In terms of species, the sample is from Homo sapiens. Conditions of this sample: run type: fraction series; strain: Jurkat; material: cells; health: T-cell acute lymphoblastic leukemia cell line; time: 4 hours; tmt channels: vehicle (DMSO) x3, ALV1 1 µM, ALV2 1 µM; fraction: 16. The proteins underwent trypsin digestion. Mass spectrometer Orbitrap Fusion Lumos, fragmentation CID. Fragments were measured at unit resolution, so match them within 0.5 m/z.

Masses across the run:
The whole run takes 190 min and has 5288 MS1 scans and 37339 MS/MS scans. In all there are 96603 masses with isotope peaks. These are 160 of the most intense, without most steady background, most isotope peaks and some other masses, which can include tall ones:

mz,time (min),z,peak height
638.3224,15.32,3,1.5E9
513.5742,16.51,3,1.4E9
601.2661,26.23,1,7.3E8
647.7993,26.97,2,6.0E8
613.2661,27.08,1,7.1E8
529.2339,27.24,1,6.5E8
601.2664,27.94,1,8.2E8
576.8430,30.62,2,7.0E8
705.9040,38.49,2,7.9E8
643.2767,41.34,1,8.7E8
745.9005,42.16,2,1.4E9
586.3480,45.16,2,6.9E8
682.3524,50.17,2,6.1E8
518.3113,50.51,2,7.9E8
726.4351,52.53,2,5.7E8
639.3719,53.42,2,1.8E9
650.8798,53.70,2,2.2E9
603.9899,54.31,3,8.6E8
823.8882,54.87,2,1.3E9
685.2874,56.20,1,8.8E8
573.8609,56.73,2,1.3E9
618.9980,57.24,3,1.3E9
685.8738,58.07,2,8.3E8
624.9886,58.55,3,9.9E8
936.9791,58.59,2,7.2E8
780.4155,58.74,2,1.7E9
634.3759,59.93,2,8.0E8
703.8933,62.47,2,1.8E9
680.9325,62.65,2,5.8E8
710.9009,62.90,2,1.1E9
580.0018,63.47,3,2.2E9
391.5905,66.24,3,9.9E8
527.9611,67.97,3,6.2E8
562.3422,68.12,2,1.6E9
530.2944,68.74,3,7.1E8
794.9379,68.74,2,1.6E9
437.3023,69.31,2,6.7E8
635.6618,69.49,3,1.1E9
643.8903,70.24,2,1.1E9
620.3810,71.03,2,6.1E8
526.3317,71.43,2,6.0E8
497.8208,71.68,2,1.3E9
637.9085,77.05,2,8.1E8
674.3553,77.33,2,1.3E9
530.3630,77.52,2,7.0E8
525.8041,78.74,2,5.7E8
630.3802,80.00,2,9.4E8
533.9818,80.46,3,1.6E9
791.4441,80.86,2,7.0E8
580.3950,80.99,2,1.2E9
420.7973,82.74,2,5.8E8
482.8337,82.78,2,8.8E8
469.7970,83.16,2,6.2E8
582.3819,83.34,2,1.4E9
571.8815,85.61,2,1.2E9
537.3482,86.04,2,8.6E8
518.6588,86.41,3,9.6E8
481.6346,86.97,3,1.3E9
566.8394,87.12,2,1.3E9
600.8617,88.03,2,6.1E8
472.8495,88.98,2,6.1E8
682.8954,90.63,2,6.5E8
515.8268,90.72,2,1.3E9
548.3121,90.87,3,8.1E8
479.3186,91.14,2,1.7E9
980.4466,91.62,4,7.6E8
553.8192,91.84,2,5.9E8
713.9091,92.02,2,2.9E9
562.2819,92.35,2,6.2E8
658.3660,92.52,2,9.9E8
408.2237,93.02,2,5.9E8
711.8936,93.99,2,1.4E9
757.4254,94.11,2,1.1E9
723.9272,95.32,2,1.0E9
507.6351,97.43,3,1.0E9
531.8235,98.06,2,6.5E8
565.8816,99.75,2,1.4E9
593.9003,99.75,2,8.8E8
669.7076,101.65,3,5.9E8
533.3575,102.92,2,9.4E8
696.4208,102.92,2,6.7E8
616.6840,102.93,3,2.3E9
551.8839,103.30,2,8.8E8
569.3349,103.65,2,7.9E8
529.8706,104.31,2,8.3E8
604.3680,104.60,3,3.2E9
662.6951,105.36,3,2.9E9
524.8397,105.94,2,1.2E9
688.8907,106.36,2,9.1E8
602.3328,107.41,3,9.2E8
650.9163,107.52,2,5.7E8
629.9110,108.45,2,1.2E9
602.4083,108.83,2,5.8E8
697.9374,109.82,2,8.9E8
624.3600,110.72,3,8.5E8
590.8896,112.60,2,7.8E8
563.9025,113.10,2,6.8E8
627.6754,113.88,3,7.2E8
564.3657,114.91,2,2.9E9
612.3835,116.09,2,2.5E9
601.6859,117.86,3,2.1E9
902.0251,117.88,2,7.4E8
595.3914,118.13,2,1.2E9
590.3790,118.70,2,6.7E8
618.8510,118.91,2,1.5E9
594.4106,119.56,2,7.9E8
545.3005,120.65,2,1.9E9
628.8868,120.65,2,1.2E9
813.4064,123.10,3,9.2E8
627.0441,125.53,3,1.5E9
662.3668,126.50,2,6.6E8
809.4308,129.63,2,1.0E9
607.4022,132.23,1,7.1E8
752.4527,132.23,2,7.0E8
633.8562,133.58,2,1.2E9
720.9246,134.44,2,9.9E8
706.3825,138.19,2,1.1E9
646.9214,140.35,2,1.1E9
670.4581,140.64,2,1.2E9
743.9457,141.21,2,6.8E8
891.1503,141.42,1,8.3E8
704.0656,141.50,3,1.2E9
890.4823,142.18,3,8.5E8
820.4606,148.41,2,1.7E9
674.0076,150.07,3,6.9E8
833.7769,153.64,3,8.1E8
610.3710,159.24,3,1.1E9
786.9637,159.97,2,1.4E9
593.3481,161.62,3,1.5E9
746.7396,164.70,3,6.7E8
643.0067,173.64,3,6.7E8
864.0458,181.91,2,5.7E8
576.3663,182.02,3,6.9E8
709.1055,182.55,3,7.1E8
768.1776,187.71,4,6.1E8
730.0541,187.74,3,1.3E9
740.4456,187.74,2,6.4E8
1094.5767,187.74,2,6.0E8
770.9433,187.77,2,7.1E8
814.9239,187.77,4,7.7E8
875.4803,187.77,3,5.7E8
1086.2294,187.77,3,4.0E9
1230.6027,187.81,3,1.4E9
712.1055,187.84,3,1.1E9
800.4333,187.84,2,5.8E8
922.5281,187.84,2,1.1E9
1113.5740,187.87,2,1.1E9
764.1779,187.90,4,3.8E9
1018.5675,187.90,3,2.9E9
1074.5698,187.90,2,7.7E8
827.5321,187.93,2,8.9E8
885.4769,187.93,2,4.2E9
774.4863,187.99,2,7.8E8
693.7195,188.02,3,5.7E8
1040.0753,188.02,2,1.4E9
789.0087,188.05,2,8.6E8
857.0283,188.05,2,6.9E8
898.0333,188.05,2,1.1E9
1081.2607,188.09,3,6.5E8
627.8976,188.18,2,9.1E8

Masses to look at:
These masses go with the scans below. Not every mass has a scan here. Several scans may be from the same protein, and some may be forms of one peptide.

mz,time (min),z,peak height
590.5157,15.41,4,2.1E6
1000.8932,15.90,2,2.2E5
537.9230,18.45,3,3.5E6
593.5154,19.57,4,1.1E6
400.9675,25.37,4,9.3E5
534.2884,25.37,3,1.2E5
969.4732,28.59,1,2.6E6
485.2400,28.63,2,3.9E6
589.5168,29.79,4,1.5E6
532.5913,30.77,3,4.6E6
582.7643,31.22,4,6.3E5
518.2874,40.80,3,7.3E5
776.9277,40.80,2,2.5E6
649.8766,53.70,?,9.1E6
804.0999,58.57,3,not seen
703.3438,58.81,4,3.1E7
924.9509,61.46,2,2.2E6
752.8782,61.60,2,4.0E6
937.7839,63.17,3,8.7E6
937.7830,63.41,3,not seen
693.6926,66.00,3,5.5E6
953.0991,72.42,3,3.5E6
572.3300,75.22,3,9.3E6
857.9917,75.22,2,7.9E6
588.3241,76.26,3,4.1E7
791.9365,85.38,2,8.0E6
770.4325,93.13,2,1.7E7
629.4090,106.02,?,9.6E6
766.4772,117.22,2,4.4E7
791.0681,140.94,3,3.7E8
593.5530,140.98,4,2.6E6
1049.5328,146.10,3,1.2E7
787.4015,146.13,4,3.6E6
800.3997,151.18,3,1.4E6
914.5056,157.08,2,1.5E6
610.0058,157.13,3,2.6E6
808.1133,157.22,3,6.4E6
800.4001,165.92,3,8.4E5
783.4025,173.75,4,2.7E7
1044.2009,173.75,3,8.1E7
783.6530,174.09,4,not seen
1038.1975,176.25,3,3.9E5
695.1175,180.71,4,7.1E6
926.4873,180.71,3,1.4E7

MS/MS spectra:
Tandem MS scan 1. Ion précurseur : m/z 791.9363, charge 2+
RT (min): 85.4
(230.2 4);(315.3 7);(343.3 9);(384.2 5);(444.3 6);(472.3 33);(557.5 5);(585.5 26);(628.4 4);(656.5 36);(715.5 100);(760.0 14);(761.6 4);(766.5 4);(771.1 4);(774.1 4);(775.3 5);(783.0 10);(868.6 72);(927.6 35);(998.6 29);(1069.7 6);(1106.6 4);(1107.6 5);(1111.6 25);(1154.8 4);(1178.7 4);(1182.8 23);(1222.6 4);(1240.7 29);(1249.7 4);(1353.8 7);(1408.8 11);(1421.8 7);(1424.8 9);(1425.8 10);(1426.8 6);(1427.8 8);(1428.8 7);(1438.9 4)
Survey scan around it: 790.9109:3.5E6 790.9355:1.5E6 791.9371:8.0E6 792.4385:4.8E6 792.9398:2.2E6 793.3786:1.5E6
Top candidate: (tmt)-IQ(deam)IAPDSGGLPER - very strong
Protein: Far upstream element-binding protein 1 (FUBP1, Q96AE4)
Assigned peaks: 343.3 -> b1 | 384.2 -> y3-NH3 | 444.3 -> a2 | 472.3 -> b2 | 557.5 -> a3 | 585.5 -> b3 | 656.5 -> b4 | 715.5 -> y7 | 783.0 -> p-H2O 2+ | 868.6 -> b6 | 927.6 -> y9 | 998.6 -> y10 | 1069.7 -> b9 | 1111.6 -> y11 | 1154.8 -> a10 | 1182.8 -> b10 | 1222.6 -> y12-H2O | 1240.7 -> y12 | 1408.8 -> b12

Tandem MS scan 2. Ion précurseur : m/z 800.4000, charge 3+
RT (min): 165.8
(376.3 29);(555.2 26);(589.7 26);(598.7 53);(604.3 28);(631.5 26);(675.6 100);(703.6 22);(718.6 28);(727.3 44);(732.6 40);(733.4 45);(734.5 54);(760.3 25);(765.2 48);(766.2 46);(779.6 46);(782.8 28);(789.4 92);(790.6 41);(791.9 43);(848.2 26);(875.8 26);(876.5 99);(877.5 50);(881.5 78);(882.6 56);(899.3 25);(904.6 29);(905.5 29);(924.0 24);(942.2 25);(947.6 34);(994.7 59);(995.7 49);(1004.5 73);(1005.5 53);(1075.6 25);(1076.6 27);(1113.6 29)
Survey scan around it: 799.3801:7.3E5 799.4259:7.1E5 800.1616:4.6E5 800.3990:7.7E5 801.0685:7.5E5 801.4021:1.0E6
Top candidate: (tmt)-YVELFLNST(fo)AGASGGAYEHR - weak; alternatively (tmt)-YVELFLNS(fo)TAGASGGAYEHR - weak
The peaks do not settle the modification site.
Protein: Heterogeneous nuclear ribonucleoprotein H (HNRNPH1, P31943)
Assigned peaks, taking the likeliest candidate: 604.3 -> y4 | 675.6 -> y5 | 703.6 -> y14 2+ | 727.3 -> b11 2+ | 732.6 -> y6 | 734.5 -> b4 | 760.3 -> y15 2+ | 789.4 -> y7 | 790.6 -> y7 isotope | 876.5 -> y8 | 877.5 -> y8 isotope | 881.5 -> b5 | 882.6 -> b5 isotope | 947.6 -> y9 | 994.7 -> b6 | 1075.6 -> y11

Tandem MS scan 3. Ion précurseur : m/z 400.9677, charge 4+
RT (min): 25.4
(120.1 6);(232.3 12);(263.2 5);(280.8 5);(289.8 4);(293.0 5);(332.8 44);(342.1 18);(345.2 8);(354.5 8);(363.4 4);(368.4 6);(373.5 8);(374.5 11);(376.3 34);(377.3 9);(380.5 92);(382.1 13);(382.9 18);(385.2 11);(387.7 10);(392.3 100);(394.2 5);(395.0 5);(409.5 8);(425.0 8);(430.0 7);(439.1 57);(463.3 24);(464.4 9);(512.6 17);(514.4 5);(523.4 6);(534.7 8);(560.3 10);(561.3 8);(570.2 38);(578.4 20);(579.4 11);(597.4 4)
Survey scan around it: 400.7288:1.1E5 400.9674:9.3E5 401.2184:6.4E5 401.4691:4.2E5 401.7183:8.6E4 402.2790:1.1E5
Top candidate: (tmt)-GDHSHLFDSK(tmt) - very strong
Protein: RNA-binding protein 12B (RBM12B, Q8IXT5)
Assigned peaks: 120.1 -> immonium F | 232.3 -> y2 2+ | 289.8 -> y3 2+ | 342.1 -> b7 3+ | 363.4 -> y4 2+ | 376.3 -> y1 | 377.3 -> y1 isotope | 380.5 -> b8 3+ | 382.1 -> b5 2+ | 409.5 -> b9 3+ | 439.1 -> b6 2+ or y9 3+ | 463.3 -> y2 | 464.4 -> y2 isotope | 512.6 -> b7 2+ | 560.3 -> y3-H2O | 570.2 -> b8 2+ | 578.4 -> y3

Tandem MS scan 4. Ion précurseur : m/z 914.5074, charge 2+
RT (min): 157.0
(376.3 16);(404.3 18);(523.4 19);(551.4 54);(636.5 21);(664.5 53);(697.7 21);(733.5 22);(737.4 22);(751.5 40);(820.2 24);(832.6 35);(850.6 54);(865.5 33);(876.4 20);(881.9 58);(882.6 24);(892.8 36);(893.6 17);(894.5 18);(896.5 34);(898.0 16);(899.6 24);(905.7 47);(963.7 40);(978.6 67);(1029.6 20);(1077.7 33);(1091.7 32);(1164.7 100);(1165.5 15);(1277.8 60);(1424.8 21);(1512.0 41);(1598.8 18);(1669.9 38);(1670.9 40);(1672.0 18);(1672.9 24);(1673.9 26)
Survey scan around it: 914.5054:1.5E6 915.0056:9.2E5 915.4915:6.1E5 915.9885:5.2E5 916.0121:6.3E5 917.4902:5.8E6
Top candidate: (tmt)-SSFISVLQTSSSSLR - very strong
Protein: CD82 antigen (CD82, P27701)
Assigned peaks: 376.3 -> a2 | 404.3 -> b2 | 523.4 -> a3 | 551.4 -> b3 | 636.5 -> y6 or a4 | 664.5 -> b4 | 733.5 -> b5-H2O | 737.4 -> y7 | 751.5 -> b5 | 832.6 -> b6-H2O | 850.6 -> b6 | 865.5 -> y8 | 905.7 -> p-H2O 2+ | 963.7 -> b7 | 978.6 -> y9 | 1077.7 -> y10 | 1091.7 -> b8 | 1164.7 -> y11 | 1165.5 -> y11 isotope | 1277.8 -> y12 | 1424.8 -> y13 | 1512.0 -> y14

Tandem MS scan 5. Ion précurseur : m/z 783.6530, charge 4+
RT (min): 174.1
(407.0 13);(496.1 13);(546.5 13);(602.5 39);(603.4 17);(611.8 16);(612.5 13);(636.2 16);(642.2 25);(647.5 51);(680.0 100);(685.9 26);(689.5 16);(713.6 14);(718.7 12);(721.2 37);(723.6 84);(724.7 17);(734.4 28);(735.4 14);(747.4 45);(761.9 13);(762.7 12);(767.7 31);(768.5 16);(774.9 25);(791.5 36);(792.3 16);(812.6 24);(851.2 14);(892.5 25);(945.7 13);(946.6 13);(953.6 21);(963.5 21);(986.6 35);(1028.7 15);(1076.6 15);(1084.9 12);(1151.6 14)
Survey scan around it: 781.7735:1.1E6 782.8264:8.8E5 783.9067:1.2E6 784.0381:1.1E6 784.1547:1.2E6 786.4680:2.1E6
Top candidate: (tmt)-AIHTAPVATMAFDPTSTLLATGGC(cam)DGAVR isolated at M+1 - strong
Protein: Transducin beta-like protein 3 (TBL3, Q12788)
Assigned peaks: 496.1 -> b8 2+ | 546.5 -> b9 2+ | 647.5 -> b11 2+ | 689.5 -> y14 2+ | 721.2 -> b12 2+ | 723.6 -> b5 | 724.7 -> b5 isotope | 734.4 -> y7 | 735.4 -> y7 isotope | 791.5 -> y8 | 792.3 -> y8 isotope | 892.5 -> y9 | 963.5 -> y10 | 1076.6 -> y11 | 1084.9 -> b19 2+

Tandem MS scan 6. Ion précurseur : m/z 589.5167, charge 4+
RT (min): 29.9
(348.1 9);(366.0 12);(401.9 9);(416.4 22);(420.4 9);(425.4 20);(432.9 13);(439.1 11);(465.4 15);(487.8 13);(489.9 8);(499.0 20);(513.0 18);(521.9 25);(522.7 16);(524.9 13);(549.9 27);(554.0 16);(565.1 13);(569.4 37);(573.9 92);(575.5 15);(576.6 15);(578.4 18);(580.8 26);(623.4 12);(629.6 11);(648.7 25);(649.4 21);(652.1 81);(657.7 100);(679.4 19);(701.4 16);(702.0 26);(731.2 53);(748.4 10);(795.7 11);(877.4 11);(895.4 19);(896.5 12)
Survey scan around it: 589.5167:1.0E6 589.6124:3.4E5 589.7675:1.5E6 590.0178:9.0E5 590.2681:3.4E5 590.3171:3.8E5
Top candidate: (tmt)-YGDGGST(fo)FQSTTGHC(cam)VHMR - moderate; alternatively (tmt)-YGDGGS(fo)TFQSTTGHC(cam)VHMR - very weak
The peaks do not settle the modification site.
Protein: Heterogeneous nuclear ribonucleoprotein H (HNRNPH1, P31943)
Assigned peaks, taking the likeliest candidate: 420.4 -> y6 2+ | 549.9 -> y9 2+ | 565.1 -> b3 | 629.6 -> b10 2+ | 657.7 -> y11 2+ | 679.4 -> b5 | 731.2 -> y12 2+ | 748.4 -> b6-H2O | 795.7 -> y13 2+ | 877.4 -> b7-H2O | 895.4 -> b7

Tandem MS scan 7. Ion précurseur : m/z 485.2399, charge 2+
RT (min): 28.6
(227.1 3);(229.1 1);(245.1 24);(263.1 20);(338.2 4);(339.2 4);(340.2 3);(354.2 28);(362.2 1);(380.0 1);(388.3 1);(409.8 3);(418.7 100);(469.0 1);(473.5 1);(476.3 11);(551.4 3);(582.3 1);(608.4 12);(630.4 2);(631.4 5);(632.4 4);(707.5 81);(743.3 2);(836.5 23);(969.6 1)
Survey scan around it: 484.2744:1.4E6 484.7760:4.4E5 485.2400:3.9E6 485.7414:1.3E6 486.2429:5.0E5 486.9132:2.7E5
Top candidate: (tmt)-ASYGVED - very strong
Protein: Stomatin-like protein 2, mitochondrial (STOML2, Q9UJZ1)
Assigned peaks: 245.1 -> y2-H2O | 263.1 -> y2 | 362.2 -> y3 | 388.3 -> b2 | 476.3 -> p-H2O 2+ | 551.4 -> b3 | 608.4 -> b4 | 707.5 -> b5 | 836.5 -> b6

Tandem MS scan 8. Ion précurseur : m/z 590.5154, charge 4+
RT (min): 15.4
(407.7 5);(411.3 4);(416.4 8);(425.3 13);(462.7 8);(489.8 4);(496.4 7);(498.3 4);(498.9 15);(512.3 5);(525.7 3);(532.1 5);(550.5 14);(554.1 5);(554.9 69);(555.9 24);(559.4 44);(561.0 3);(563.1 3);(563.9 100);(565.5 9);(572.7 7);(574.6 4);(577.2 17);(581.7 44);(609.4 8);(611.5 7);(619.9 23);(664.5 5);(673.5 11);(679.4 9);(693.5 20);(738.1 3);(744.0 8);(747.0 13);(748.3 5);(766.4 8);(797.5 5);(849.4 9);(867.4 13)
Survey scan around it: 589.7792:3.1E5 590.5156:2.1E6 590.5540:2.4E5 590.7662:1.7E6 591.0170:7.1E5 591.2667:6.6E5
Top candidate: (tmt)-YGDGGSTFQSTTGHC(cam)VHM(diox)R - very weak
Protein: Heterogeneous nuclear ribonucleoprotein H (HNRNPH1, P31943), if the peptide is right
Assigned peaks: 565.5 -> b3 or y9 2+ | 609.4 -> y10 2+ | 673.5 -> y11 2+ | 679.4 -> b5 | 747.0 -> y12 2+ | 748.3 -> b6-H2O | 766.4 -> b6 | 797.5 -> y13 2+ | 849.4 -> b7-H2O | 867.4 -> b7

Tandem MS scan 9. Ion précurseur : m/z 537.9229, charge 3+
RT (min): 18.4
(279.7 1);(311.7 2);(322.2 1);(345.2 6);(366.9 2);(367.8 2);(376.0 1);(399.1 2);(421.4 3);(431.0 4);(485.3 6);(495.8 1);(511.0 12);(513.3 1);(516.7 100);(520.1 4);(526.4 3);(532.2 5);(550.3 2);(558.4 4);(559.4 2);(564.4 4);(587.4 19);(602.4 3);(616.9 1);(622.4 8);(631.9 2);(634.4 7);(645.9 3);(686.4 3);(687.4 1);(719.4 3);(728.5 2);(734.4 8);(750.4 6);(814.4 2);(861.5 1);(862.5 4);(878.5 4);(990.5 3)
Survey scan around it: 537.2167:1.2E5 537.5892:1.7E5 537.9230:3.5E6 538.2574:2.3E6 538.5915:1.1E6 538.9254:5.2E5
Top candidate: (tmt)-N(deam)GNAFQQHYM(ox)R - very strong
Protein: Pogo transposable element with ZNF domain (POGZ, Q7Z3K3)
Assigned peaks: 345.2 -> b1 | 485.3 -> y3 | 564.4 -> b8 2+ | 587.4 -> b4 | 622.4 -> y4 | 634.4 -> y10 2+ | 645.9 -> b9 2+ | 719.4 -> b10 2+ | 734.4 -> b5 | 750.4 -> y5 | 862.5 -> b6 | 878.5 -> y6 | 990.5 -> b7

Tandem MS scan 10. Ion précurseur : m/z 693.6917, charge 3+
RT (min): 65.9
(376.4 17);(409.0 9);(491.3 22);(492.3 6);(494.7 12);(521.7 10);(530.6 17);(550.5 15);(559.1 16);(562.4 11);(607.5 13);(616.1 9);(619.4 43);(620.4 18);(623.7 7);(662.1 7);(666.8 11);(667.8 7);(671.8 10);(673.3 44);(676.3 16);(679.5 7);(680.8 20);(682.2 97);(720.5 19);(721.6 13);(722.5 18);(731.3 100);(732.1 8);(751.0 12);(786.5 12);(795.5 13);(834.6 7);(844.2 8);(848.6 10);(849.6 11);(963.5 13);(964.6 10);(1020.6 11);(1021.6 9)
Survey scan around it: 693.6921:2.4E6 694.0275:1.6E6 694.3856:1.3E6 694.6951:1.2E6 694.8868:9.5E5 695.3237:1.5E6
Top candidate: (tmt)-M(ox)VMIQDGPQNTGADK(tmt) - weak; alternatively (tmt)-MVM(ox)IQDGPQNTGADK(tmt) - weak
The peaks do not settle the modification site.
Protein: Far upstream element-binding protein 1 (FUBP1, Q96AE4)
Assigned peaks, taking the likeliest candidate: 376.4 -> y1 | 491.3 -> y2 | 492.3 -> y2 isotope | 530.6 -> y8 2+ | 559.1 -> y9 2+ | 562.4 -> y3 | 607.5 -> b3 or y10-H2O 2+ | 619.4 -> y4 | 620.4 -> y4 isotope | 623.7 -> b9 2+ | 680.8 -> y11 2+ or b10 2+ | 720.5 -> y5 or b4 | 731.3 -> b11 2+ | 834.6 -> y6 | 848.6 -> b5 | 963.5 -> b6 | 1020.6 -> b7

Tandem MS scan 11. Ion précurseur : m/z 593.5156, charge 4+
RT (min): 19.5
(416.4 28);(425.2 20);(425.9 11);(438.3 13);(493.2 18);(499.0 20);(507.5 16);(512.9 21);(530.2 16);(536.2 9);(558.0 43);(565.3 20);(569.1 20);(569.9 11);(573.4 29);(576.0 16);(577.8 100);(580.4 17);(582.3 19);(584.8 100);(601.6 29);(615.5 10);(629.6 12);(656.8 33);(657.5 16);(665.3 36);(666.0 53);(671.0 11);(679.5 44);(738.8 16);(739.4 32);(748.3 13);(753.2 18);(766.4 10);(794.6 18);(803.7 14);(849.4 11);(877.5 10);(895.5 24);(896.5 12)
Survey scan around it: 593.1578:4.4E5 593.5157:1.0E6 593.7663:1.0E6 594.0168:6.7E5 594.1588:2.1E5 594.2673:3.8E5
Top candidate: (tmt)-YGDGGST(fo)FQSTTGHC(cam)VHM(ox)R - very weak; alternatively (tmt)-YGDGGS(fo)TFQSTTGHC(cam)VHM(ox)R - very weak
The peaks do not settle the modification site.
Protein: Heterogeneous nuclear ribonucleoprotein H (HNRNPH1, P31943), if the peptide is right
Assigned peaks, taking the likeliest candidate: 558.0 -> y9 2+ | 565.3 -> b3 | 601.6 -> y10 2+ | 629.6 -> b10 2+ | 665.3 -> y11 2+ | 679.5 -> b5 or b11 2+ | 738.8 -> y12 2+ | 748.3 -> b6-H2O | 766.4 -> b6 | 803.7 -> y13 2+ | 877.5 -> b7-H2O | 895.5 -> b7 | 896.5 -> b7 isotope

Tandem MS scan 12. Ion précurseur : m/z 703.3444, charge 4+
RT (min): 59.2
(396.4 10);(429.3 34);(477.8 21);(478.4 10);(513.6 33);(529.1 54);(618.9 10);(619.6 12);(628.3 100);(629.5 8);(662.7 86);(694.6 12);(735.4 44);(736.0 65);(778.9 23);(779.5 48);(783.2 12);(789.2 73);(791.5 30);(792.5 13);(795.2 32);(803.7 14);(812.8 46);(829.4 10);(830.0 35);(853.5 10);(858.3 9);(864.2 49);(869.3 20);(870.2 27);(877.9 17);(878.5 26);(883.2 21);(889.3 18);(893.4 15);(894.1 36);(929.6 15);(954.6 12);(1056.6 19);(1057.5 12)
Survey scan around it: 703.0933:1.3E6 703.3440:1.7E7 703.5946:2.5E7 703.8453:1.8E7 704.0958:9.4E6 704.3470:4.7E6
Top candidate: (tmt)-QQAAYYAQTSPQGMPQHPPAPQGQ - strong
Protein: Far upstream element-binding protein 1 (FUBP1, Q96AE4)
Assigned peaks: 429.3 -> y4 | 529.1 -> y10 2+ or a3 | 628.3 -> b4 | 629.5 -> b4 isotope | 694.6 -> y7 | 735.4 -> y14 2+ | 778.9 -> y15 2+ | 791.5 -> b5 | 792.5 -> b5 isotope | 803.7 -> b13-H2O 2+ | 812.8 -> b13 2+ | 829.4 -> y16 2+ | 869.3 -> b14-H2O 2+ | 877.9 -> b14 2+ | 893.4 -> y17 2+ | 954.6 -> b6 | 1056.6 -> y10 | 1057.5 -> y10 isotope

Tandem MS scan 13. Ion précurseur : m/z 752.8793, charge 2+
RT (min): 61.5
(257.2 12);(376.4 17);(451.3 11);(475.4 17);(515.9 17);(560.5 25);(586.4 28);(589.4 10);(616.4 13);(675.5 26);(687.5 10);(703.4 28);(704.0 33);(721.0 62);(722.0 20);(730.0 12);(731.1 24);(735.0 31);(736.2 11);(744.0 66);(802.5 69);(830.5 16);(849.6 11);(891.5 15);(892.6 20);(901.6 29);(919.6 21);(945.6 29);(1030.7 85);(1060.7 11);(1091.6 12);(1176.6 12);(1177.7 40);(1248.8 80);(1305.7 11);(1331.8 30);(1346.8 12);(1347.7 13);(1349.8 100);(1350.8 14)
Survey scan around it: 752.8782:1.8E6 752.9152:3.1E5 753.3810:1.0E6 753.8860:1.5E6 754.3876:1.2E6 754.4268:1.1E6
Top candidate: (tmt)-VTGEADVEFATH - very strong
Protein: Heterogeneous nuclear ribonucleoprotein H (HNRNPH1, P31943) (or a close relative)
Assigned peaks: 257.2 -> y2 | 475.4 -> y4 | 586.4 -> y5-H2O | 616.4 -> b4 | 687.5 -> b5 | 703.4 -> y6 | 744.0 -> p-H2O 2+ | 802.5 -> b6 | 901.6 -> b7 | 1030.7 -> b8 | 1176.6 -> y11 | 1177.7 -> b9 | 1248.8 -> b10 | 1331.8 -> b11-H2O | 1349.8 -> b11 | 1350.8 -> b11 isotope

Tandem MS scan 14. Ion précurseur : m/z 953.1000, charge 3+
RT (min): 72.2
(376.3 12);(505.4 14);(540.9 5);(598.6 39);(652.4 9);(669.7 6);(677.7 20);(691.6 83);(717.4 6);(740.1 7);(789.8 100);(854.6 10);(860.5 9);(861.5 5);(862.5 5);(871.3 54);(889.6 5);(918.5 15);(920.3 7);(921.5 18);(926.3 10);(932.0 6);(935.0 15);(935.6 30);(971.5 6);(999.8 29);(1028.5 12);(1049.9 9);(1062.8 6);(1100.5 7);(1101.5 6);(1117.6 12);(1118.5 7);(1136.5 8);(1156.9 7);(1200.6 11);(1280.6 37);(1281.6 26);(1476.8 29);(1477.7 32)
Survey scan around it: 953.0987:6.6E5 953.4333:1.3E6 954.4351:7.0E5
Top candidate: (tmt)-TQSGNHPEDWPVYQEGC(triox)M(ox)EK(tmt) - strong
Protein: CD82 antigen (CD82, P27701)
Assigned peaks: 376.3 -> y1 | 505.4 -> y2 | 540.9 -> b8 2+ | 598.6 -> b9 2+ | 652.4 -> y3 | 691.6 -> b10 2+ | 717.4 -> b5 | 740.1 -> b11 2+ | 789.8 -> b12 2+ | 854.6 -> b6 | 860.5 -> y5 | 861.5 -> y5 isotope | 871.3 -> b13 2+ | 889.6 -> y12 2+ | 926.3 -> b14-H2O 2+ | 935.0 -> b14 2+ | 971.5 -> y6-H2O | 999.8 -> b15 2+ | 1100.5 -> y7-NH3 | 1101.5 -> y7-NH3 isotope | 1117.6 -> y7 | 1118.5 -> y7 isotope | 1156.9 -> y17 2+ | 1280.6 -> y8 | 1281.6 -> y8 isotope | 1476.8 -> y10 | 1477.7 -> y10 isotope

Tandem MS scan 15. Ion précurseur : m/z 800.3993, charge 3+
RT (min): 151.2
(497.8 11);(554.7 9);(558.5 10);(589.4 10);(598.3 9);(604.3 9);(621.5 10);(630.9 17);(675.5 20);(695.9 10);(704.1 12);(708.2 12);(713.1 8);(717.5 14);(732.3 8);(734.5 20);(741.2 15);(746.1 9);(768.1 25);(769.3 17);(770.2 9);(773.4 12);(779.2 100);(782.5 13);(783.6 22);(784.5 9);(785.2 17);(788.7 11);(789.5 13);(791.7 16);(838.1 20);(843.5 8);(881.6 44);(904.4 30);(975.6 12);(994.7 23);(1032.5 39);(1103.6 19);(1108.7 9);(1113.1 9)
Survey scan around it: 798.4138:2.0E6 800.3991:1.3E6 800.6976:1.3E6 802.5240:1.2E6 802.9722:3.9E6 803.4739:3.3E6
Top candidate: (tmt)-YVELFLNSTAGAS(fo)GGAYEHR - strong
Protein: Heterogeneous nuclear ribonucleoprotein H (HNRNPH1, P31943)
Assigned peaks: 604.3 -> y4 | 621.5 -> b3 | 675.5 -> y5 | 713.1 -> b11 2+ | 732.3 -> y6 | 734.5 -> b4 | 789.5 -> y7 | 881.6 -> b5 | 904.4 -> y8 | 975.6 -> y9 | 994.7 -> b6 | 1032.5 -> y10 | 1103.6 -> y11 | 1108.7 -> b7 | 1113.1 -> b19 2+

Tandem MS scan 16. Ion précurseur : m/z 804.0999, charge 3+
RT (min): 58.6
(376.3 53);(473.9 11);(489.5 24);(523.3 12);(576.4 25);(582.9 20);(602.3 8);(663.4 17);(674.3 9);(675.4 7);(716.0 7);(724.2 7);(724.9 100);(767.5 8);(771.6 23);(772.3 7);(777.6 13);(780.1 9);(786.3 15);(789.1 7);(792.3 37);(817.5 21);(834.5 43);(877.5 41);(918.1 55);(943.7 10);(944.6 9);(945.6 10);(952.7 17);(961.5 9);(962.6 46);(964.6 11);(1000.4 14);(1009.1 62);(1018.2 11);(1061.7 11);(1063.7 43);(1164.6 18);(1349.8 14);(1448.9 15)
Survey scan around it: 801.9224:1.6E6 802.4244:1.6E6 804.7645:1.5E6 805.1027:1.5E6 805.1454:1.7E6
Top candidate: (tmt)-DSASTSVSVTGQVQGNSSIK(tmt) - very strong
Protein: Nuclear receptor coactivator 1 (NCOA1, Q15788)
Assigned peaks: 376.3 -> y1 | 489.5 -> y2 | 576.4 -> y3 | 582.9 -> b10 2+ | 602.3 -> b11-H2O 2+ | 663.4 -> y4 or a5 | 674.3 -> y11 2+ | 716.0 -> b13-H2O 2+ | 724.2 -> y12 2+ | 724.9 -> b13 2+ | 767.5 -> y13 2+ | 777.6 -> y5 | 780.1 -> b14-H2O 2+ | 789.1 -> b14 2+ | 834.5 -> y6 | 877.5 -> b7 | 918.1 -> b17 2+ | 945.6 -> y7-NH3 or y17-H2O 2+ | 952.7 -> b18-H2O 2+ | 961.5 -> b18 2+ | 962.6 -> y7 | 964.6 -> b8 | 1009.1 -> b19-H2O 2+ | 1018.2 -> b19 2+ | 1061.7 -> y8 | 1063.7 -> b9 | 1164.6 -> b10 | 1349.8 -> b12 | 1448.9 -> b13

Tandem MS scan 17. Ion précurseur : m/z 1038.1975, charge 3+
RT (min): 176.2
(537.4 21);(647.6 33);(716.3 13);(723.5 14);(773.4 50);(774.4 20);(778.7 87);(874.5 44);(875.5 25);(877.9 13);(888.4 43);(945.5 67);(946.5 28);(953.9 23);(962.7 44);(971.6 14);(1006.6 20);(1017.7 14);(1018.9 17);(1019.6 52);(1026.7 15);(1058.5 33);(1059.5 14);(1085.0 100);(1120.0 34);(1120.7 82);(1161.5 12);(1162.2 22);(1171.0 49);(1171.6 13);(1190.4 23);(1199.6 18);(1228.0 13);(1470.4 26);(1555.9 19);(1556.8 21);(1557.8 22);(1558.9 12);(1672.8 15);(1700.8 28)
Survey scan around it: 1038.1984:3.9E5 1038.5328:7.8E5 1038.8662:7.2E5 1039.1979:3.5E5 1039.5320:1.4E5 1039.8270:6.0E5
Top candidate: (tmt)-AIHTAPVATMAFDPTSTLLATGGC(cam)D(-h2o)GAVR - very weak
Protein: Transducin beta-like protein 3 (TBL3, Q12788), if the peptide is right
Assigned peaks: 647.6 -> b11 2+ | 716.3 -> y7 | 723.5 -> b5 | 773.4 -> y8 | 774.4 -> y8 isotope | 874.5 -> y9 | 875.5 -> y9 isotope | 877.9 -> b15 2+ | 945.5 -> y10 | 946.5 -> y10 isotope | 962.7 -> b17-H2O 2+ | 971.6 -> b17 2+ | 1058.5 -> y11 | 1059.5 -> y11 isotope | 1085.0 -> b19 2+ | 1120.0 -> b20 2+ | 1171.0 -> b21 2+ | 1171.6 -> y12 | 1190.4 -> b22-H2O 2+ | 1199.6 -> b22 2+ | 1228.0 -> b23 2+ | 1555.9 -> b13 | 1556.8 -> b13 isotope | 1557.8 -> y16 | 1558.9 -> y16 isotope | 1672.8 -> y17

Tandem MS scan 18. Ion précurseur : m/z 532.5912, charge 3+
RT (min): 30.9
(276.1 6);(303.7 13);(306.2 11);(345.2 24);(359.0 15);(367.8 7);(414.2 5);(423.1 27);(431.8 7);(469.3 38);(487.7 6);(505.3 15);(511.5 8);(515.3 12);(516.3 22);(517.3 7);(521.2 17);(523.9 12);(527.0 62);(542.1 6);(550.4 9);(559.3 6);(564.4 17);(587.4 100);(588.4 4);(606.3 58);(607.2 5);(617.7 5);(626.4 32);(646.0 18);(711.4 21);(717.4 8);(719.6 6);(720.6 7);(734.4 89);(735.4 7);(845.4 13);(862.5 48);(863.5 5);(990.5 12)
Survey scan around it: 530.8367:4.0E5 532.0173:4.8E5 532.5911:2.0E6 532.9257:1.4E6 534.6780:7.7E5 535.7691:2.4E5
Compared with scan 9, this peptide measures about 16.00 Da lighter. The peaks in common include scan 9's b1, b4, b7, b8 2+ and b9 2+. Shifted by that mass, divided by the ion's charge: that scan's b10 2+ to 711.4, y3 to 469.3, y4 to 606.3, y10 2+ to 626.4.
Top candidate: (tmt)-N(deam)GNAFQQHYMR - very strong
Protein: Pogo transposable element with ZNF domain (POGZ, Q7Z3K3)
Assigned peaks: 303.7 -> y4 2+ | 306.2 -> y2 | 345.2 -> b1 | 469.3 -> y3 | 505.3 -> y7 2+ | 516.3 -> b3 | 517.3 -> b3 isotope | 527.0 -> p-H2O 3+ | 559.3 -> a4 | 564.4 -> b8 2+ | 587.4 -> b4 | 606.3 -> y4 | 607.2 -> y4 isotope | 626.4 -> y10 2+ | 646.0 -> b9 2+ | 711.4 -> b10 2+ | 717.4 -> y5-NH3 or b5-NH3 | 734.4 -> y5 or b5 | 845.4 -> y6-NH3 or b6-NH3 | 862.5 -> y6 or b6 | 990.5 -> b7

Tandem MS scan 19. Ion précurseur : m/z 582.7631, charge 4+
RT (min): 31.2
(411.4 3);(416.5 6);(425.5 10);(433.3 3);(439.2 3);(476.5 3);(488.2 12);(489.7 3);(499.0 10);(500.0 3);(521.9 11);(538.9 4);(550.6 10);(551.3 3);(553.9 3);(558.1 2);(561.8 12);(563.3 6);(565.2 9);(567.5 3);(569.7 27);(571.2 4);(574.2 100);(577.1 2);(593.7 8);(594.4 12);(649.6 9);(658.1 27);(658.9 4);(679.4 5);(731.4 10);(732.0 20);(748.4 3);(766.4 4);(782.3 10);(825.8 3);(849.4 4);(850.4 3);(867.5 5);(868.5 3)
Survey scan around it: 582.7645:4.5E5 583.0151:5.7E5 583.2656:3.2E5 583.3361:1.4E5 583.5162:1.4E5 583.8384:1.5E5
Top candidate: (tmt)-YGDGGSTFQ(deam)STTGHC(cam)VHMR - weak
Protein: Heterogeneous nuclear ribonucleoprotein H (HNRNPH1, P31943), if the peptide is right
Assigned peaks: 488.2 -> y12 3+ | 521.9 -> y13 3+ | 565.2 -> b3 | 569.7 -> y15 3+ | 594.4 -> a4 | 658.1 -> y11 2+ | 679.4 -> b5 | 731.4 -> y12 2+ | 748.4 -> b6-H2O | 766.4 -> b6 | 782.3 -> y13 2+ | 849.4 -> b7-H2O | 850.4 -> b7-H2O isotope | 867.5 -> b7 | 868.5 -> b7 isotope

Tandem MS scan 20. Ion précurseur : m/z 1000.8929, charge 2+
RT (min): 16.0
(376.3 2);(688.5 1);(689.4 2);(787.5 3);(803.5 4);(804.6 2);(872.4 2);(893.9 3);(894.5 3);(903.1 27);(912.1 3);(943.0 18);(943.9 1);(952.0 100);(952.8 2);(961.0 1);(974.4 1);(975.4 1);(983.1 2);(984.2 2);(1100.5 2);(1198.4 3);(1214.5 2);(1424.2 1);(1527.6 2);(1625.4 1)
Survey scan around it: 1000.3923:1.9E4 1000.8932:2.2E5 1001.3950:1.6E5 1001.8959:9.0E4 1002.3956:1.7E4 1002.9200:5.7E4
Top candidate: no peptide assigned

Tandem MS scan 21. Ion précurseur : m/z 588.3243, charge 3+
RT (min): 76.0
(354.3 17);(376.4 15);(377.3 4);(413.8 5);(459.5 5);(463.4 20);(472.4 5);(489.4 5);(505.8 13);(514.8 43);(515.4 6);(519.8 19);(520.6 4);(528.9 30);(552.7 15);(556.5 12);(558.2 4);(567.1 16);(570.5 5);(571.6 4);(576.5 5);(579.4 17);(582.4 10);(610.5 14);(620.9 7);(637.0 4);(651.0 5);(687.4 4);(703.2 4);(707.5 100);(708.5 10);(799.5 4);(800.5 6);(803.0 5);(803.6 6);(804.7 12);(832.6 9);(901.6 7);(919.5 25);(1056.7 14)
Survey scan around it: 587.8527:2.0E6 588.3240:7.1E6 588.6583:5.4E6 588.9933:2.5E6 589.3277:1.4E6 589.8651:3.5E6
Top candidate: (tmt)-ELLSC(cam)SHPFSK(tmt) - very strong
Protein: G protein-coupled receptor kinase 3 (GRK3, P35626)
Assigned peaks: 354.3 -> y4 2+ | 376.4 -> y1 | 377.3 -> y1 isotope | 413.8 -> y5-H2O 2+ | 463.4 -> y2 | 472.4 -> b2 | 519.8 -> b7-H2O 2+ | 528.9 -> b7 2+ | 582.4 -> p-H2O 3+ | 610.5 -> y3 | 651.0 -> b9 2+ | 703.2 -> y10 2+ | 707.5 -> y4 | 708.5 -> y4 isotope | 832.6 -> b5 | 901.6 -> b6-H2O | 919.5 -> b6 | 1056.7 -> b7

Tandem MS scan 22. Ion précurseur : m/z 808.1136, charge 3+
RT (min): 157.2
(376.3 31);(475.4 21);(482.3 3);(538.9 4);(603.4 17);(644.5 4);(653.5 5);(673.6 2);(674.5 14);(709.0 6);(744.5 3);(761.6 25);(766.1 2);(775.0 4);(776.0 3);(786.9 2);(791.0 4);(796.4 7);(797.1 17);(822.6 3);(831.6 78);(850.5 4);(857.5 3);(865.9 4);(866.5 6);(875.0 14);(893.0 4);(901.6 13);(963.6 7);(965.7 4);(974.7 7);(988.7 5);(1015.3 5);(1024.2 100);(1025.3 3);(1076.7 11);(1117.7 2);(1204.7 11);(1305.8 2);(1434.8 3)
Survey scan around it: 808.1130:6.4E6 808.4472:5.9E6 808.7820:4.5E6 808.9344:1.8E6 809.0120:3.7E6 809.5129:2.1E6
Top candidate: (tmt)-EAYEQLLQTENLSAQVK(tmt) - very strong
Protein: Lysine-specific demethylase 6A (KDM6A, O15550)
Assigned peaks: 376.3 -> y1 | 475.4 -> y2 | 538.9 -> b7 2+ | 603.4 -> y3 | 644.5 -> b9-H2O 2+ | 653.5 -> b9 2+ | 674.5 -> y4 | 709.0 -> b10-H2O 2+ | 744.5 -> y5-NH3 | 761.6 -> y5 | 766.1 -> b11-H2O 2+ | 775.0 -> b11 2+ | 831.6 -> b12 2+ | 850.5 -> b5 | 875.0 -> b13 2+ | 901.6 -> b14-H2O 2+ | 963.6 -> b6 | 965.7 -> b15-H2O 2+ | 974.7 -> b15 2+ | 988.7 -> y7 | 1015.3 -> b16-H2O 2+ | 1024.2 -> b16 2+ | 1076.7 -> b7 | 1117.7 -> y8 | 1204.7 -> b8 | 1305.8 -> b9 | 1434.8 -> b10

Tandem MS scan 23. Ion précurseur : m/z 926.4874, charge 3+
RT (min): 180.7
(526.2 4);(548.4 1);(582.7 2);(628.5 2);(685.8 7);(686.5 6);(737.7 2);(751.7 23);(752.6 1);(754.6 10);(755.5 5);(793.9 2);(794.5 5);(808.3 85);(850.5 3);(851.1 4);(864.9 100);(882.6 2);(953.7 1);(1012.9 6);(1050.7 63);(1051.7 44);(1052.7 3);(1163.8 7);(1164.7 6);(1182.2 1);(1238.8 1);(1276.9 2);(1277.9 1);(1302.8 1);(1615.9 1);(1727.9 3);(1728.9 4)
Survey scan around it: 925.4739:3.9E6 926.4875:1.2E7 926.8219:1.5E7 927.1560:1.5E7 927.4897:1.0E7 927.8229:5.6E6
Top candidate: (tmt)-IEAAHC(cam)LAC(cam)DMLIPAQPQLLQR - strong
Protein: A-kinase anchor protein 8 (AKAP8, O43823)
Assigned peaks: 526.2 -> y9 2+ | 628.5 -> b9 2+ | 685.8 -> b10 2+ | 751.7 -> b11 2+ or b5 | 754.6 -> y6 | 755.5 -> y6 isotope | 808.3 -> b12 2+ | 864.9 -> b13 2+ | 882.6 -> y7 | 953.7 -> y8 | 1012.9 -> b16 2+ | 1050.7 -> y9 | 1051.7 -> y9 isotope | 1163.8 -> y10 | 1164.7 -> y10 isotope | 1276.9 -> y11 | 1277.9 -> y11 isotope | 1727.9 -> b13

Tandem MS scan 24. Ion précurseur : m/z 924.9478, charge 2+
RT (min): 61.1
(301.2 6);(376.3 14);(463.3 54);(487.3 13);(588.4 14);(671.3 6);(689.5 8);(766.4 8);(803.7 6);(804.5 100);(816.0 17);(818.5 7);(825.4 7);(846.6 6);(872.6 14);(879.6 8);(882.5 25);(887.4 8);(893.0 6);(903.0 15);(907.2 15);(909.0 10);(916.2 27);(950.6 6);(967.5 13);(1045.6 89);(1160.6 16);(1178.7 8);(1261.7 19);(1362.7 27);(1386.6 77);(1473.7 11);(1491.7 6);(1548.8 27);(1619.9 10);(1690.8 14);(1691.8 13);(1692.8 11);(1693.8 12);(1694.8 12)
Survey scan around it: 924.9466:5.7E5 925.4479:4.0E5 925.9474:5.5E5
Top candidate: (tmt)-AWTTDYGC(cam)SDSK(tmt) - very strong
Protein: Prolyl endopeptidase (PREP, P48147)
Assigned peaks: 301.2 -> b1 | 376.3 -> y1 | 463.3 -> y2 | 487.3 -> b2 | 588.4 -> b3 | 671.3 -> b4-H2O | 689.5 -> b4 | 804.5 -> b5 | 825.4 -> y5 | 882.5 -> y6 | 916.2 -> p-H2O 2+ | 967.5 -> b6 | 1045.6 -> y7 | 1160.6 -> y8 | 1261.7 -> y9 | 1362.7 -> y10 | 1386.6 -> b10 | 1473.7 -> b11 | 1548.8 -> y11

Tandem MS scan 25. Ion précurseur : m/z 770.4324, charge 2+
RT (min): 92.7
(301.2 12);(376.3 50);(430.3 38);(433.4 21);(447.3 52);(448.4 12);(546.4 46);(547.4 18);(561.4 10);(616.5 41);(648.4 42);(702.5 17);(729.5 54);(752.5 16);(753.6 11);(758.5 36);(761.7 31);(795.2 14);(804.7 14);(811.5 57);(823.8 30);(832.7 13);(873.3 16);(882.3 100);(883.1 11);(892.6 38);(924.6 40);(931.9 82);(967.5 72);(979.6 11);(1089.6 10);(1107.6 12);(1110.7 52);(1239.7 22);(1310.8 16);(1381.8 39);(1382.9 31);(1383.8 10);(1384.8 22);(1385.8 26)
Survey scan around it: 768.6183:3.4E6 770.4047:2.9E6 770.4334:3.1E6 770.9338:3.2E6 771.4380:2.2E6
Top candidate: (tmt)-AEWLYSQGK(tmt) - very strong
Protein: Centrosomal protein of 97 kDa (CEP97, Q8IW35)
Assigned peaks: 301.2 -> b1 | 376.3 -> y1 | 430.3 -> b2 | 433.4 -> y2 | 561.4 -> y3 | 616.5 -> b3 | 648.4 -> y4 | 729.5 -> b4 | 761.7 -> p-H2O 2+ | 811.5 -> y5 | 892.6 -> b5 | 924.6 -> y6 | 979.6 -> b6 | 1089.6 -> b7-H2O | 1107.6 -> b7 | 1110.7 -> y7 | 1239.7 -> y8

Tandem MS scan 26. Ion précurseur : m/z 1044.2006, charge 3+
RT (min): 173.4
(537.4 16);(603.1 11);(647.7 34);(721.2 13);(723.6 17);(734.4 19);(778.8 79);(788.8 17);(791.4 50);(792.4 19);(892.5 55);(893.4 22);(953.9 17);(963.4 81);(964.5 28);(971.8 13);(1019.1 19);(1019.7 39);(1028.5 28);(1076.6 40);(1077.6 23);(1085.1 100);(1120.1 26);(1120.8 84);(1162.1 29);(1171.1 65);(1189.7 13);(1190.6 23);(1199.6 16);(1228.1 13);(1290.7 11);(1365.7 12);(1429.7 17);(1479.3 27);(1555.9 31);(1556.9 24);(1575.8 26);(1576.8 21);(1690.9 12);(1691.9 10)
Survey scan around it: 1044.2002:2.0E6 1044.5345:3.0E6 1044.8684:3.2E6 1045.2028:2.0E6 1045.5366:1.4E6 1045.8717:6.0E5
Top candidate: (tmt)-AIHTAPVATMAFDPTSTLLATGGC(cam)DGAVR - very strong
Protein: Transducin beta-like protein 3 (TBL3, Q12788)
Assigned peaks: 647.7 -> b11 2+ | 721.2 -> b12 2+ | 723.6 -> b5 | 734.4 -> y7 | 778.8 -> b13 2+ | 788.8 -> y16 2+ | 791.4 -> y8 | 792.4 -> y8 isotope | 892.5 -> y9 | 893.4 -> y9 isotope | 963.4 -> y10 | 964.5 -> y10 isotope | 971.8 -> b17 2+ | 1019.1 -> b18-H2O 2+ | 1028.5 -> b18 2+ | 1076.6 -> y11 | 1077.6 -> y11 isotope | 1085.1 -> b19 2+ | 1120.1 -> b20 2+ | 1171.1 -> b21 2+ | 1189.7 -> y12 | 1199.6 -> b22 2+ | 1228.1 -> b23 2+ | 1290.7 -> y13 or y26 2+ | 1365.7 -> b25 2+ | 1429.7 -> b27 2+ | 1555.9 -> b13 | 1556.9 -> b13 isotope | 1575.8 -> y16 | 1576.8 -> y16 isotope | 1690.9 -> y17 | 1691.9 -> y17 isotope

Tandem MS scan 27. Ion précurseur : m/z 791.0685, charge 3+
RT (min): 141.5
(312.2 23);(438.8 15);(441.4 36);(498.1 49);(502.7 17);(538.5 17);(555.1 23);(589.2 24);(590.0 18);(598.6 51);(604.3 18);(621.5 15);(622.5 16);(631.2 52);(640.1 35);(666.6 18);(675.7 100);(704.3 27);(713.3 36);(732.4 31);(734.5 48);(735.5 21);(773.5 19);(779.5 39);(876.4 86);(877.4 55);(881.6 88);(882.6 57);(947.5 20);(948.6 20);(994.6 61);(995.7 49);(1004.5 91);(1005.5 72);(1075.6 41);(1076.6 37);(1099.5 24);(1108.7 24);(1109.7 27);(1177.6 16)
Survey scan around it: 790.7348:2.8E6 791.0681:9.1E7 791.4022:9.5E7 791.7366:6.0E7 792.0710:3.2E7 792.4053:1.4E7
Relative to scan 15, the neutral mass is about 27.99 Da lighter. The peaks in common include that scan's b3, b4, b5, b6, b7, b11 2+, y4 and y6. Moved by the same mass, divided by the ion's charge: scan 15's b19 2+ to 1099.5, y8 to 876.4, y9 to 947.5, y10 to 1004.5, y11 to 1075.6.
Top candidate: (tmt)-YVELFLNSTAGASGGAYEHR - very strong
Protein: Heterogeneous nuclear ribonucleoprotein H (HNRNPH1, P31943)
Assigned peaks: 312.2 -> y2 | 438.8 -> y8 2+ | 441.4 -> y3 | 498.1 -> b6 2+ or y15 3+ | 502.7 -> y10 2+ | 538.5 -> y11 2+ | 555.1 -> b7 2+ | 589.2 -> y12 2+ | 604.3 -> y4 | 621.5 -> b3 | 675.7 -> b10-H2O 2+ | 713.3 -> b11 2+ | 732.4 -> y6 | 734.5 -> b4 | 735.5 -> b4 isotope | 876.4 -> y8 | 877.4 -> y8 isotope | 881.6 -> b5 | 882.6 -> b5 isotope | 947.5 -> y9 | 994.6 -> b6 | 995.7 -> b6 isotope | 1004.5 -> y10 | 1005.5 -> y10 isotope | 1075.6 -> y11 | 1099.5 -> b19 2+ | 1108.7 -> b7

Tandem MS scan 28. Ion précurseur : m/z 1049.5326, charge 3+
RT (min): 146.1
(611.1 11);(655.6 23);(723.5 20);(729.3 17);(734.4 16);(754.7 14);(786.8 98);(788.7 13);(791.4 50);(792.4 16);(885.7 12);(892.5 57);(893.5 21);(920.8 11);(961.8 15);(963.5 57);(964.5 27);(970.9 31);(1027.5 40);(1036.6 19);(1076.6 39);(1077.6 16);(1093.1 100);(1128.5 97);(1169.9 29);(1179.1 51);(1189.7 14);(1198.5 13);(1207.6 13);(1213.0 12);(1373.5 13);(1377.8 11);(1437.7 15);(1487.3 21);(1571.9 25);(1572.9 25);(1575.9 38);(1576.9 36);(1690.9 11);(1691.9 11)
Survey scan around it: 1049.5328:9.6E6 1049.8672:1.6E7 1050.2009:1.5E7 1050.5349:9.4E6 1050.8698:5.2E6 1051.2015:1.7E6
Against scan 26, the neutral mass is about 16.00 Da heavier. Shared peaks include scan 26's y8, y9, y10, y11, y12, y16, y16 2+ and y17. Shifted by that mass, divided by the ion's charge: that scan's b11 2+ to 655.6, b12 2+ to 729.3, b13 to 1571.9, b13 2+ to 786.8, b19 2+ to 1093.1.
Top candidate: (tmt)-AIHTAPVATM(ox)AFDPTSTLLATGGC(cam)DGAVR - strong
Protein: Transducin beta-like protein 3 (TBL3, Q12788)
Assigned peaks: 655.6 -> b11 2+ | 723.5 -> b5 | 729.3 -> b12 2+ | 734.4 -> y7 | 786.8 -> b13 2+ | 788.7 -> y16 2+ | 791.4 -> y8 | 792.4 -> y8 isotope | 885.7 -> b15 2+ | 892.5 -> y9 | 893.5 -> y9 isotope | 963.5 -> y10 | 964.5 -> y10 isotope | 1076.6 -> y11 | 1077.6 -> y11 isotope | 1093.1 -> b19 2+ | 1128.5 -> b20 2+ | 1169.9 -> b21-H2O 2+ | 1179.1 -> b21 2+ | 1189.7 -> y12 | 1207.6 -> b22 2+ | 1213.0 -> y24 2+ | 1373.5 -> b25 2+ | 1377.8 -> y14 | 1571.9 -> b13 | 1572.9 -> b13 isotope | 1575.9 -> y16 | 1576.9 -> y16 isotope | 1690.9 -> y17 | 1691.9 -> y17 isotope

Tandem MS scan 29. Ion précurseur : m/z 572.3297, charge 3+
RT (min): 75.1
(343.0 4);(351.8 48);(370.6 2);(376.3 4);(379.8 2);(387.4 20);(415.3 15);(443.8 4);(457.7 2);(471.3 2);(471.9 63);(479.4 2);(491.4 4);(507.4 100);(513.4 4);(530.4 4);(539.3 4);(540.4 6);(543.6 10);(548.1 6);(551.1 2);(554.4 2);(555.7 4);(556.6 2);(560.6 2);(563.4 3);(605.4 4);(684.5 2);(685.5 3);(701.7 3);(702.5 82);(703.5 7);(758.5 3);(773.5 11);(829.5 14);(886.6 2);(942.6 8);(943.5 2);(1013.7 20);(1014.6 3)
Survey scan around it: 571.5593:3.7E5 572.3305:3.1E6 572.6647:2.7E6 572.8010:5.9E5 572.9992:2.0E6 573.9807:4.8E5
Top candidate: (tmt)-DINSVAIAPNDK(tmt) - very strong
Protein: Transducin beta-like protein 3 (TBL3, Q12788)
Assigned peaks: 351.8 -> y4 2+ | 376.3 -> y1 | 387.4 -> y5 2+ | 415.3 -> b6 2+ | 443.8 -> y6 2+ | 471.9 -> b7 2+ | 479.4 -> y7 2+ | 491.4 -> y2 | 507.4 -> b8 2+ | 563.4 -> y9-H2O 2+ | 605.4 -> y3 | 685.5 -> y4-NH3 | 702.5 -> y4 | 703.5 -> y4 isotope | 758.5 -> b5 | 773.5 -> y5 | 829.5 -> b6 | 886.6 -> y6 | 942.6 -> b7 | 943.5 -> b7 isotope | 1013.7 -> b8 | 1014.6 -> b8 isotope

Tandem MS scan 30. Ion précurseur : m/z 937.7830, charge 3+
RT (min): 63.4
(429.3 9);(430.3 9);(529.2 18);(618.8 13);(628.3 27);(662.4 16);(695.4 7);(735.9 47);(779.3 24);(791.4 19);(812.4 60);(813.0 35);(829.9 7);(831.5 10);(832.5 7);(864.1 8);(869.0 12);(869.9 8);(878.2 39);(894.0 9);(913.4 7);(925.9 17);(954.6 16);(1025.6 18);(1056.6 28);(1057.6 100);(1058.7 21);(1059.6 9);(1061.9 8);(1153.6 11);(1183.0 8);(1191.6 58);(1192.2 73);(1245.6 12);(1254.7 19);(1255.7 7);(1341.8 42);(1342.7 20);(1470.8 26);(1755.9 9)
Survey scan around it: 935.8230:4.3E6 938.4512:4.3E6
Against scan 12, this peptide measures about 0.98 Da heavier. The peaks in common include scan 12's b5, b6, b13 2+, b14 2+, y14 2+ and y15 2+.
Top candidate: (tmt)-QQAAYYAQTSPQGMPQHPPAPQ(deam)GQ - weak; alternatively (tmt)-QQAAYYAQTSPQGMPQHPPAPQGQ(deam) - very weak; alternatively (tmt)-QQAAYYAQTSPQGMPQ(deam)HPPAPQGQ - very weak
The peaks do not settle the modification site.
Protein: Far upstream element-binding protein 1 (FUBP1, Q96AE4)
Assigned peaks, taking the likeliest candidate: 430.3 -> y4 | 695.4 -> y7 | 735.9 -> y14 2+ | 779.3 -> y15 2+ | 791.4 -> b5 | 812.4 -> b13 2+ | 829.9 -> y16 2+ | 832.5 -> y8 | 869.0 -> b14-H2O 2+ | 878.2 -> b14 2+ | 894.0 -> y17 2+ | 954.6 -> b6 | 1025.6 -> b7 | 1057.6 -> y10 | 1058.7 -> y10 isotope | 1153.6 -> b8 | 1183.0 -> b20-H2O 2+ or b20-NH3 2+ | 1191.6 -> b20 2+ | 1245.6 -> y12 | 1254.7 -> b9 | 1255.7 -> b9 isotope | 1341.8 -> b10 | 1342.7 -> b10 isotope | 1470.8 -> y14

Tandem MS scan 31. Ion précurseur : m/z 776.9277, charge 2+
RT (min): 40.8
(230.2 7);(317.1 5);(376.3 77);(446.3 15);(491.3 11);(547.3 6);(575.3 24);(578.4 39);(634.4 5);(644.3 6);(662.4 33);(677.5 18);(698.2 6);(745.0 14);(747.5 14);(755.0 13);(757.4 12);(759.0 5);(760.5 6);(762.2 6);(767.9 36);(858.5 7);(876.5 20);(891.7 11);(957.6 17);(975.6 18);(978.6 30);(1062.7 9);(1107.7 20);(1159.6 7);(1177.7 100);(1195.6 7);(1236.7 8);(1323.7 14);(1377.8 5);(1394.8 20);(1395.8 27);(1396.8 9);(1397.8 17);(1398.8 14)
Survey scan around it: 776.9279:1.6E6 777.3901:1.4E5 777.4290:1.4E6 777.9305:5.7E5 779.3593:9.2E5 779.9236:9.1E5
Top candidate: (tmt)-SEESITVSDK(tmt) - very strong
Protein: Zinc finger protein 280D (ZNF280D, Q6N043)
Assigned peaks: 317.1 -> b1 | 376.3 -> y1 | 446.3 -> b2 | 491.3 -> y2 | 547.3 -> a3 | 575.3 -> b3 | 578.4 -> y3 | 634.4 -> a4 | 644.3 -> b4-H2O | 662.4 -> b4 | 677.5 -> y4 | 747.5 -> a5 | 757.4 -> b5-H2O | 760.5 -> y5-H2O | 767.9 -> p-H2O 2+ | 858.5 -> b6-H2O | 876.5 -> b6 | 891.7 -> y6 | 957.6 -> b7-H2O | 975.6 -> b7 | 978.6 -> y7 | 1062.7 -> b8 | 1107.7 -> y8 | 1159.6 -> b9-H2O | 1177.7 -> b9 | 1236.7 -> y9

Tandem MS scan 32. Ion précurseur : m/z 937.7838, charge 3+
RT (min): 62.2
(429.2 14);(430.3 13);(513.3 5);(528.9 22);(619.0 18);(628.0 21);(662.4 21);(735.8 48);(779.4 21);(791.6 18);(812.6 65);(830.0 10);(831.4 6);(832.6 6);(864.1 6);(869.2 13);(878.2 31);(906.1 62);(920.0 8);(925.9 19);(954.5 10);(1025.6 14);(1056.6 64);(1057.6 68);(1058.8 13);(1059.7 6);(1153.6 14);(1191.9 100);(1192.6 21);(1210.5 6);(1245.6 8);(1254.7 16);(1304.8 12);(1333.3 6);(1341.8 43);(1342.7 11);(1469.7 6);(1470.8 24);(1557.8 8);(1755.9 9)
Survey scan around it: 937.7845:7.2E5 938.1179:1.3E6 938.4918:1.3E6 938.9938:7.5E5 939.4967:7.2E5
Top candidate: (tmt)-QQAAYYAQTSPQGMPQ(deam)HPPAPQGQ - very weak; alternatively (tmt)-QQAAYYAQTSPQ(deam)GMPQHPPAPQGQ - very weak; alternatively (tmt)-QQAAYYAQTSPQGMPQHPPAPQ(deam)GQ - very weak
The peaks do not settle the modification site.
Protein: Far upstream element-binding protein 1 (FUBP1, Q96AE4)
Assigned peaks, taking the likeliest candidate: 429.2 -> y4 | 513.3 -> b7 2+ | 628.0 -> b9 2+ | 735.8 -> y14 2+ | 779.4 -> y15 2+ | 791.6 -> b5 | 812.6 -> b13 2+ | 830.0 -> y16 2+ | 831.4 -> y8 | 869.2 -> b14-H2O 2+ | 878.2 -> b14 2+ | 954.5 -> b6 | 1025.6 -> b7 | 1057.6 -> y10 | 1153.6 -> b8 | 1191.9 -> b20 2+ | 1245.6 -> y12 | 1254.7 -> b9 | 1304.8 -> b22 2+ | 1333.3 -> b23 2+ | 1341.8 -> b10 | 1342.7 -> b10 isotope | 1470.8 -> y14 | 1557.8 -> y15

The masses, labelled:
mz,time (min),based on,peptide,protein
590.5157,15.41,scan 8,(tmt)-YGDGGSTFQSTTGHC(cam)VHM(diox)R (only a guess),"HNRNPH1, if the peptide is right"
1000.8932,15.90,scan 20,not assigned,-
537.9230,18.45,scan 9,(tmt)-N(deam)GNAFQQHYM(ox)R,POGZ
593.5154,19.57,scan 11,(tmt)-YGDGGST(fo)FQSTTGHC(cam)VHM(ox)R (only a guess),"HNRNPH1, if the peptide is right"
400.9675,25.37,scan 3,(tmt)-GDHSHLFDSK(tmt),RBM12B
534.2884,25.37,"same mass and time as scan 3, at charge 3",(tmt)-GDHSHLFDSK(tmt),RBM12B
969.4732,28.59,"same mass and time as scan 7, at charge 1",(tmt)-ASYGVED,STOML2
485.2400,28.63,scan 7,(tmt)-ASYGVED,STOML2
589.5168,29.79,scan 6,(tmt)-YGDGGST(fo)FQSTTGHC(cam)VHMR (site uncertain),HNRNPH1
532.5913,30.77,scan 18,(tmt)-N(deam)GNAFQQHYMR,POGZ
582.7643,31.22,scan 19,(tmt)-YGDGGSTFQ(deam)STTGHC(cam)VHMR (only a guess),"HNRNPH1, if the peptide is right"
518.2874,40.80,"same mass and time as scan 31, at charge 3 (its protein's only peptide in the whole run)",(tmt)-SEESITVSDK(tmt),ZNF280D (rests on one peptide)
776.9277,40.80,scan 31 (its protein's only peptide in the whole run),(tmt)-SEESITVSDK(tmt),ZNF280D (rests on one peptide)
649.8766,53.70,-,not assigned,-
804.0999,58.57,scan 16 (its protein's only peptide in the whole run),(tmt)-DSASTSVSVTGQVQGNSSIK(tmt),NCOA1 (rests on one peptide)
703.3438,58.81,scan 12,(tmt)-QQAAYYAQTSPQGMPQHPPAPQGQ,FUBP1
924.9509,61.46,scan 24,(tmt)-AWTTDYGC(cam)SDSK(tmt),PREP
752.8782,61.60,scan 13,(tmt)-VTGEADVEFATH,HNRNPH1 (or a close relative)
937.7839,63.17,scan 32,(tmt)-QQAAYYAQTSPQGMPQ(deam)HPPAPQGQ (site uncertain),FUBP1
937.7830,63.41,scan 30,(tmt)-QQAAYYAQTSPQGMPQHPPAPQ(deam)GQ (site uncertain),FUBP1
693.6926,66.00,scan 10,(tmt)-M(ox)VMIQDGPQNTGADK(tmt) (site uncertain),FUBP1
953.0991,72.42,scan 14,(tmt)-TQSGNHPEDWPVYQEGC(triox)M(ox)EK(tmt),CD82
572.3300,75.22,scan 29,(tmt)-DINSVAIAPNDK(tmt),TBL3
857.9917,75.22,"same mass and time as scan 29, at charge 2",(tmt)-DINSVAIAPNDK(tmt),TBL3
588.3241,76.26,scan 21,(tmt)-ELLSC(cam)SHPFSK(tmt),GRK3
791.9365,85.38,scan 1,(tmt)-IQ(deam)IAPDSGGLPER,FUBP1
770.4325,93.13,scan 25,(tmt)-AEWLYSQGK(tmt),CEP97
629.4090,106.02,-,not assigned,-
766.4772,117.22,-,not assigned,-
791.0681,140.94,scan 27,(tmt)-YVELFLNSTAGASGGAYEHR,HNRNPH1
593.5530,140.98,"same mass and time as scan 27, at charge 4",(tmt)-YVELFLNSTAGASGGAYEHR,HNRNPH1
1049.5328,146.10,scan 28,(tmt)-AIHTAPVATM(ox)AFDPTSTLLATGGC(cam)DGAVR,TBL3
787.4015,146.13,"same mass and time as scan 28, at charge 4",(tmt)-AIHTAPVATM(ox)AFDPTSTLLATGGC(cam)DGAVR,TBL3
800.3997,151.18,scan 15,(tmt)-YVELFLNSTAGAS(fo)GGAYEHR,HNRNPH1
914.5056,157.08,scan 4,(tmt)-SSFISVLQTSSSSLR,CD82
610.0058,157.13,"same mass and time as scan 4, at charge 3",(tmt)-SSFISVLQTSSSSLR,CD82
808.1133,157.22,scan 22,(tmt)-EAYEQLLQTENLSAQVK(tmt),KDM6A
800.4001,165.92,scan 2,(tmt)-YVELFLNST(fo)AGASGGAYEHR (site uncertain),HNRNPH1
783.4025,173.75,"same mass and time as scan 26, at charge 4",(tmt)-AIHTAPVATMAFDPTSTLLATGGC(cam)DGAVR,TBL3
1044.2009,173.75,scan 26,(tmt)-AIHTAPVATMAFDPTSTLLATGGC(cam)DGAVR,TBL3
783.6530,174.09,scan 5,(tmt)-AIHTAPVATMAFDPTSTLLATGGC(cam)DGAVR isolated at M+1,TBL3
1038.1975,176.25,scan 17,(tmt)-AIHTAPVATMAFDPTSTLLATGGC(cam)D(-h2o)GAVR (only a guess),"TBL3, if the peptide is right"
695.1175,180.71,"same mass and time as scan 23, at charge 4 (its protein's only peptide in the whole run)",(tmt)-IEAAHC(cam)LAC(cam)DMLIPAQPQLLQR,AKAP8 (rests on one peptide)
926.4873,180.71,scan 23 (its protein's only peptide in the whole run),(tmt)-IEAAHC(cam)LAC(cam)DMLIPAQPQLLQR,AKAP8 (rests on one peptide)

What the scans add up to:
- Scans 1, 10, 12, 30 and 32: 3 peptides of Far upstream element-binding protein 1 (FUBP1, Q96AE4). These scans cover residues 134-146, 219-233 and 621-644 of its 644 residues.
- Scans 2, 6, 13, 15 and 27: 3 peptides of Heterogeneous nuclear ribonucleoprotein H (HNRNPH1, P31943). These scans cover residues 276-294, 327-338 and 356-375 of its 449 residues. 1 of the peptides could also come from a close relative. Scans 8, 11 and 19 may belong here too.
- Scans 4 and 14: 2 peptides of CD82 antigen (CD82, P27701). These scans cover residues 39-53 and 200-219 of its 267 residues.
- Scans 5, 26, 28 and 29: 2 peptides of Transducin beta-like protein 3 (TBL3, Q12788). These scans cover residues 106-134 and 481-492 of its 808 residues. Scan 17 may belong here too.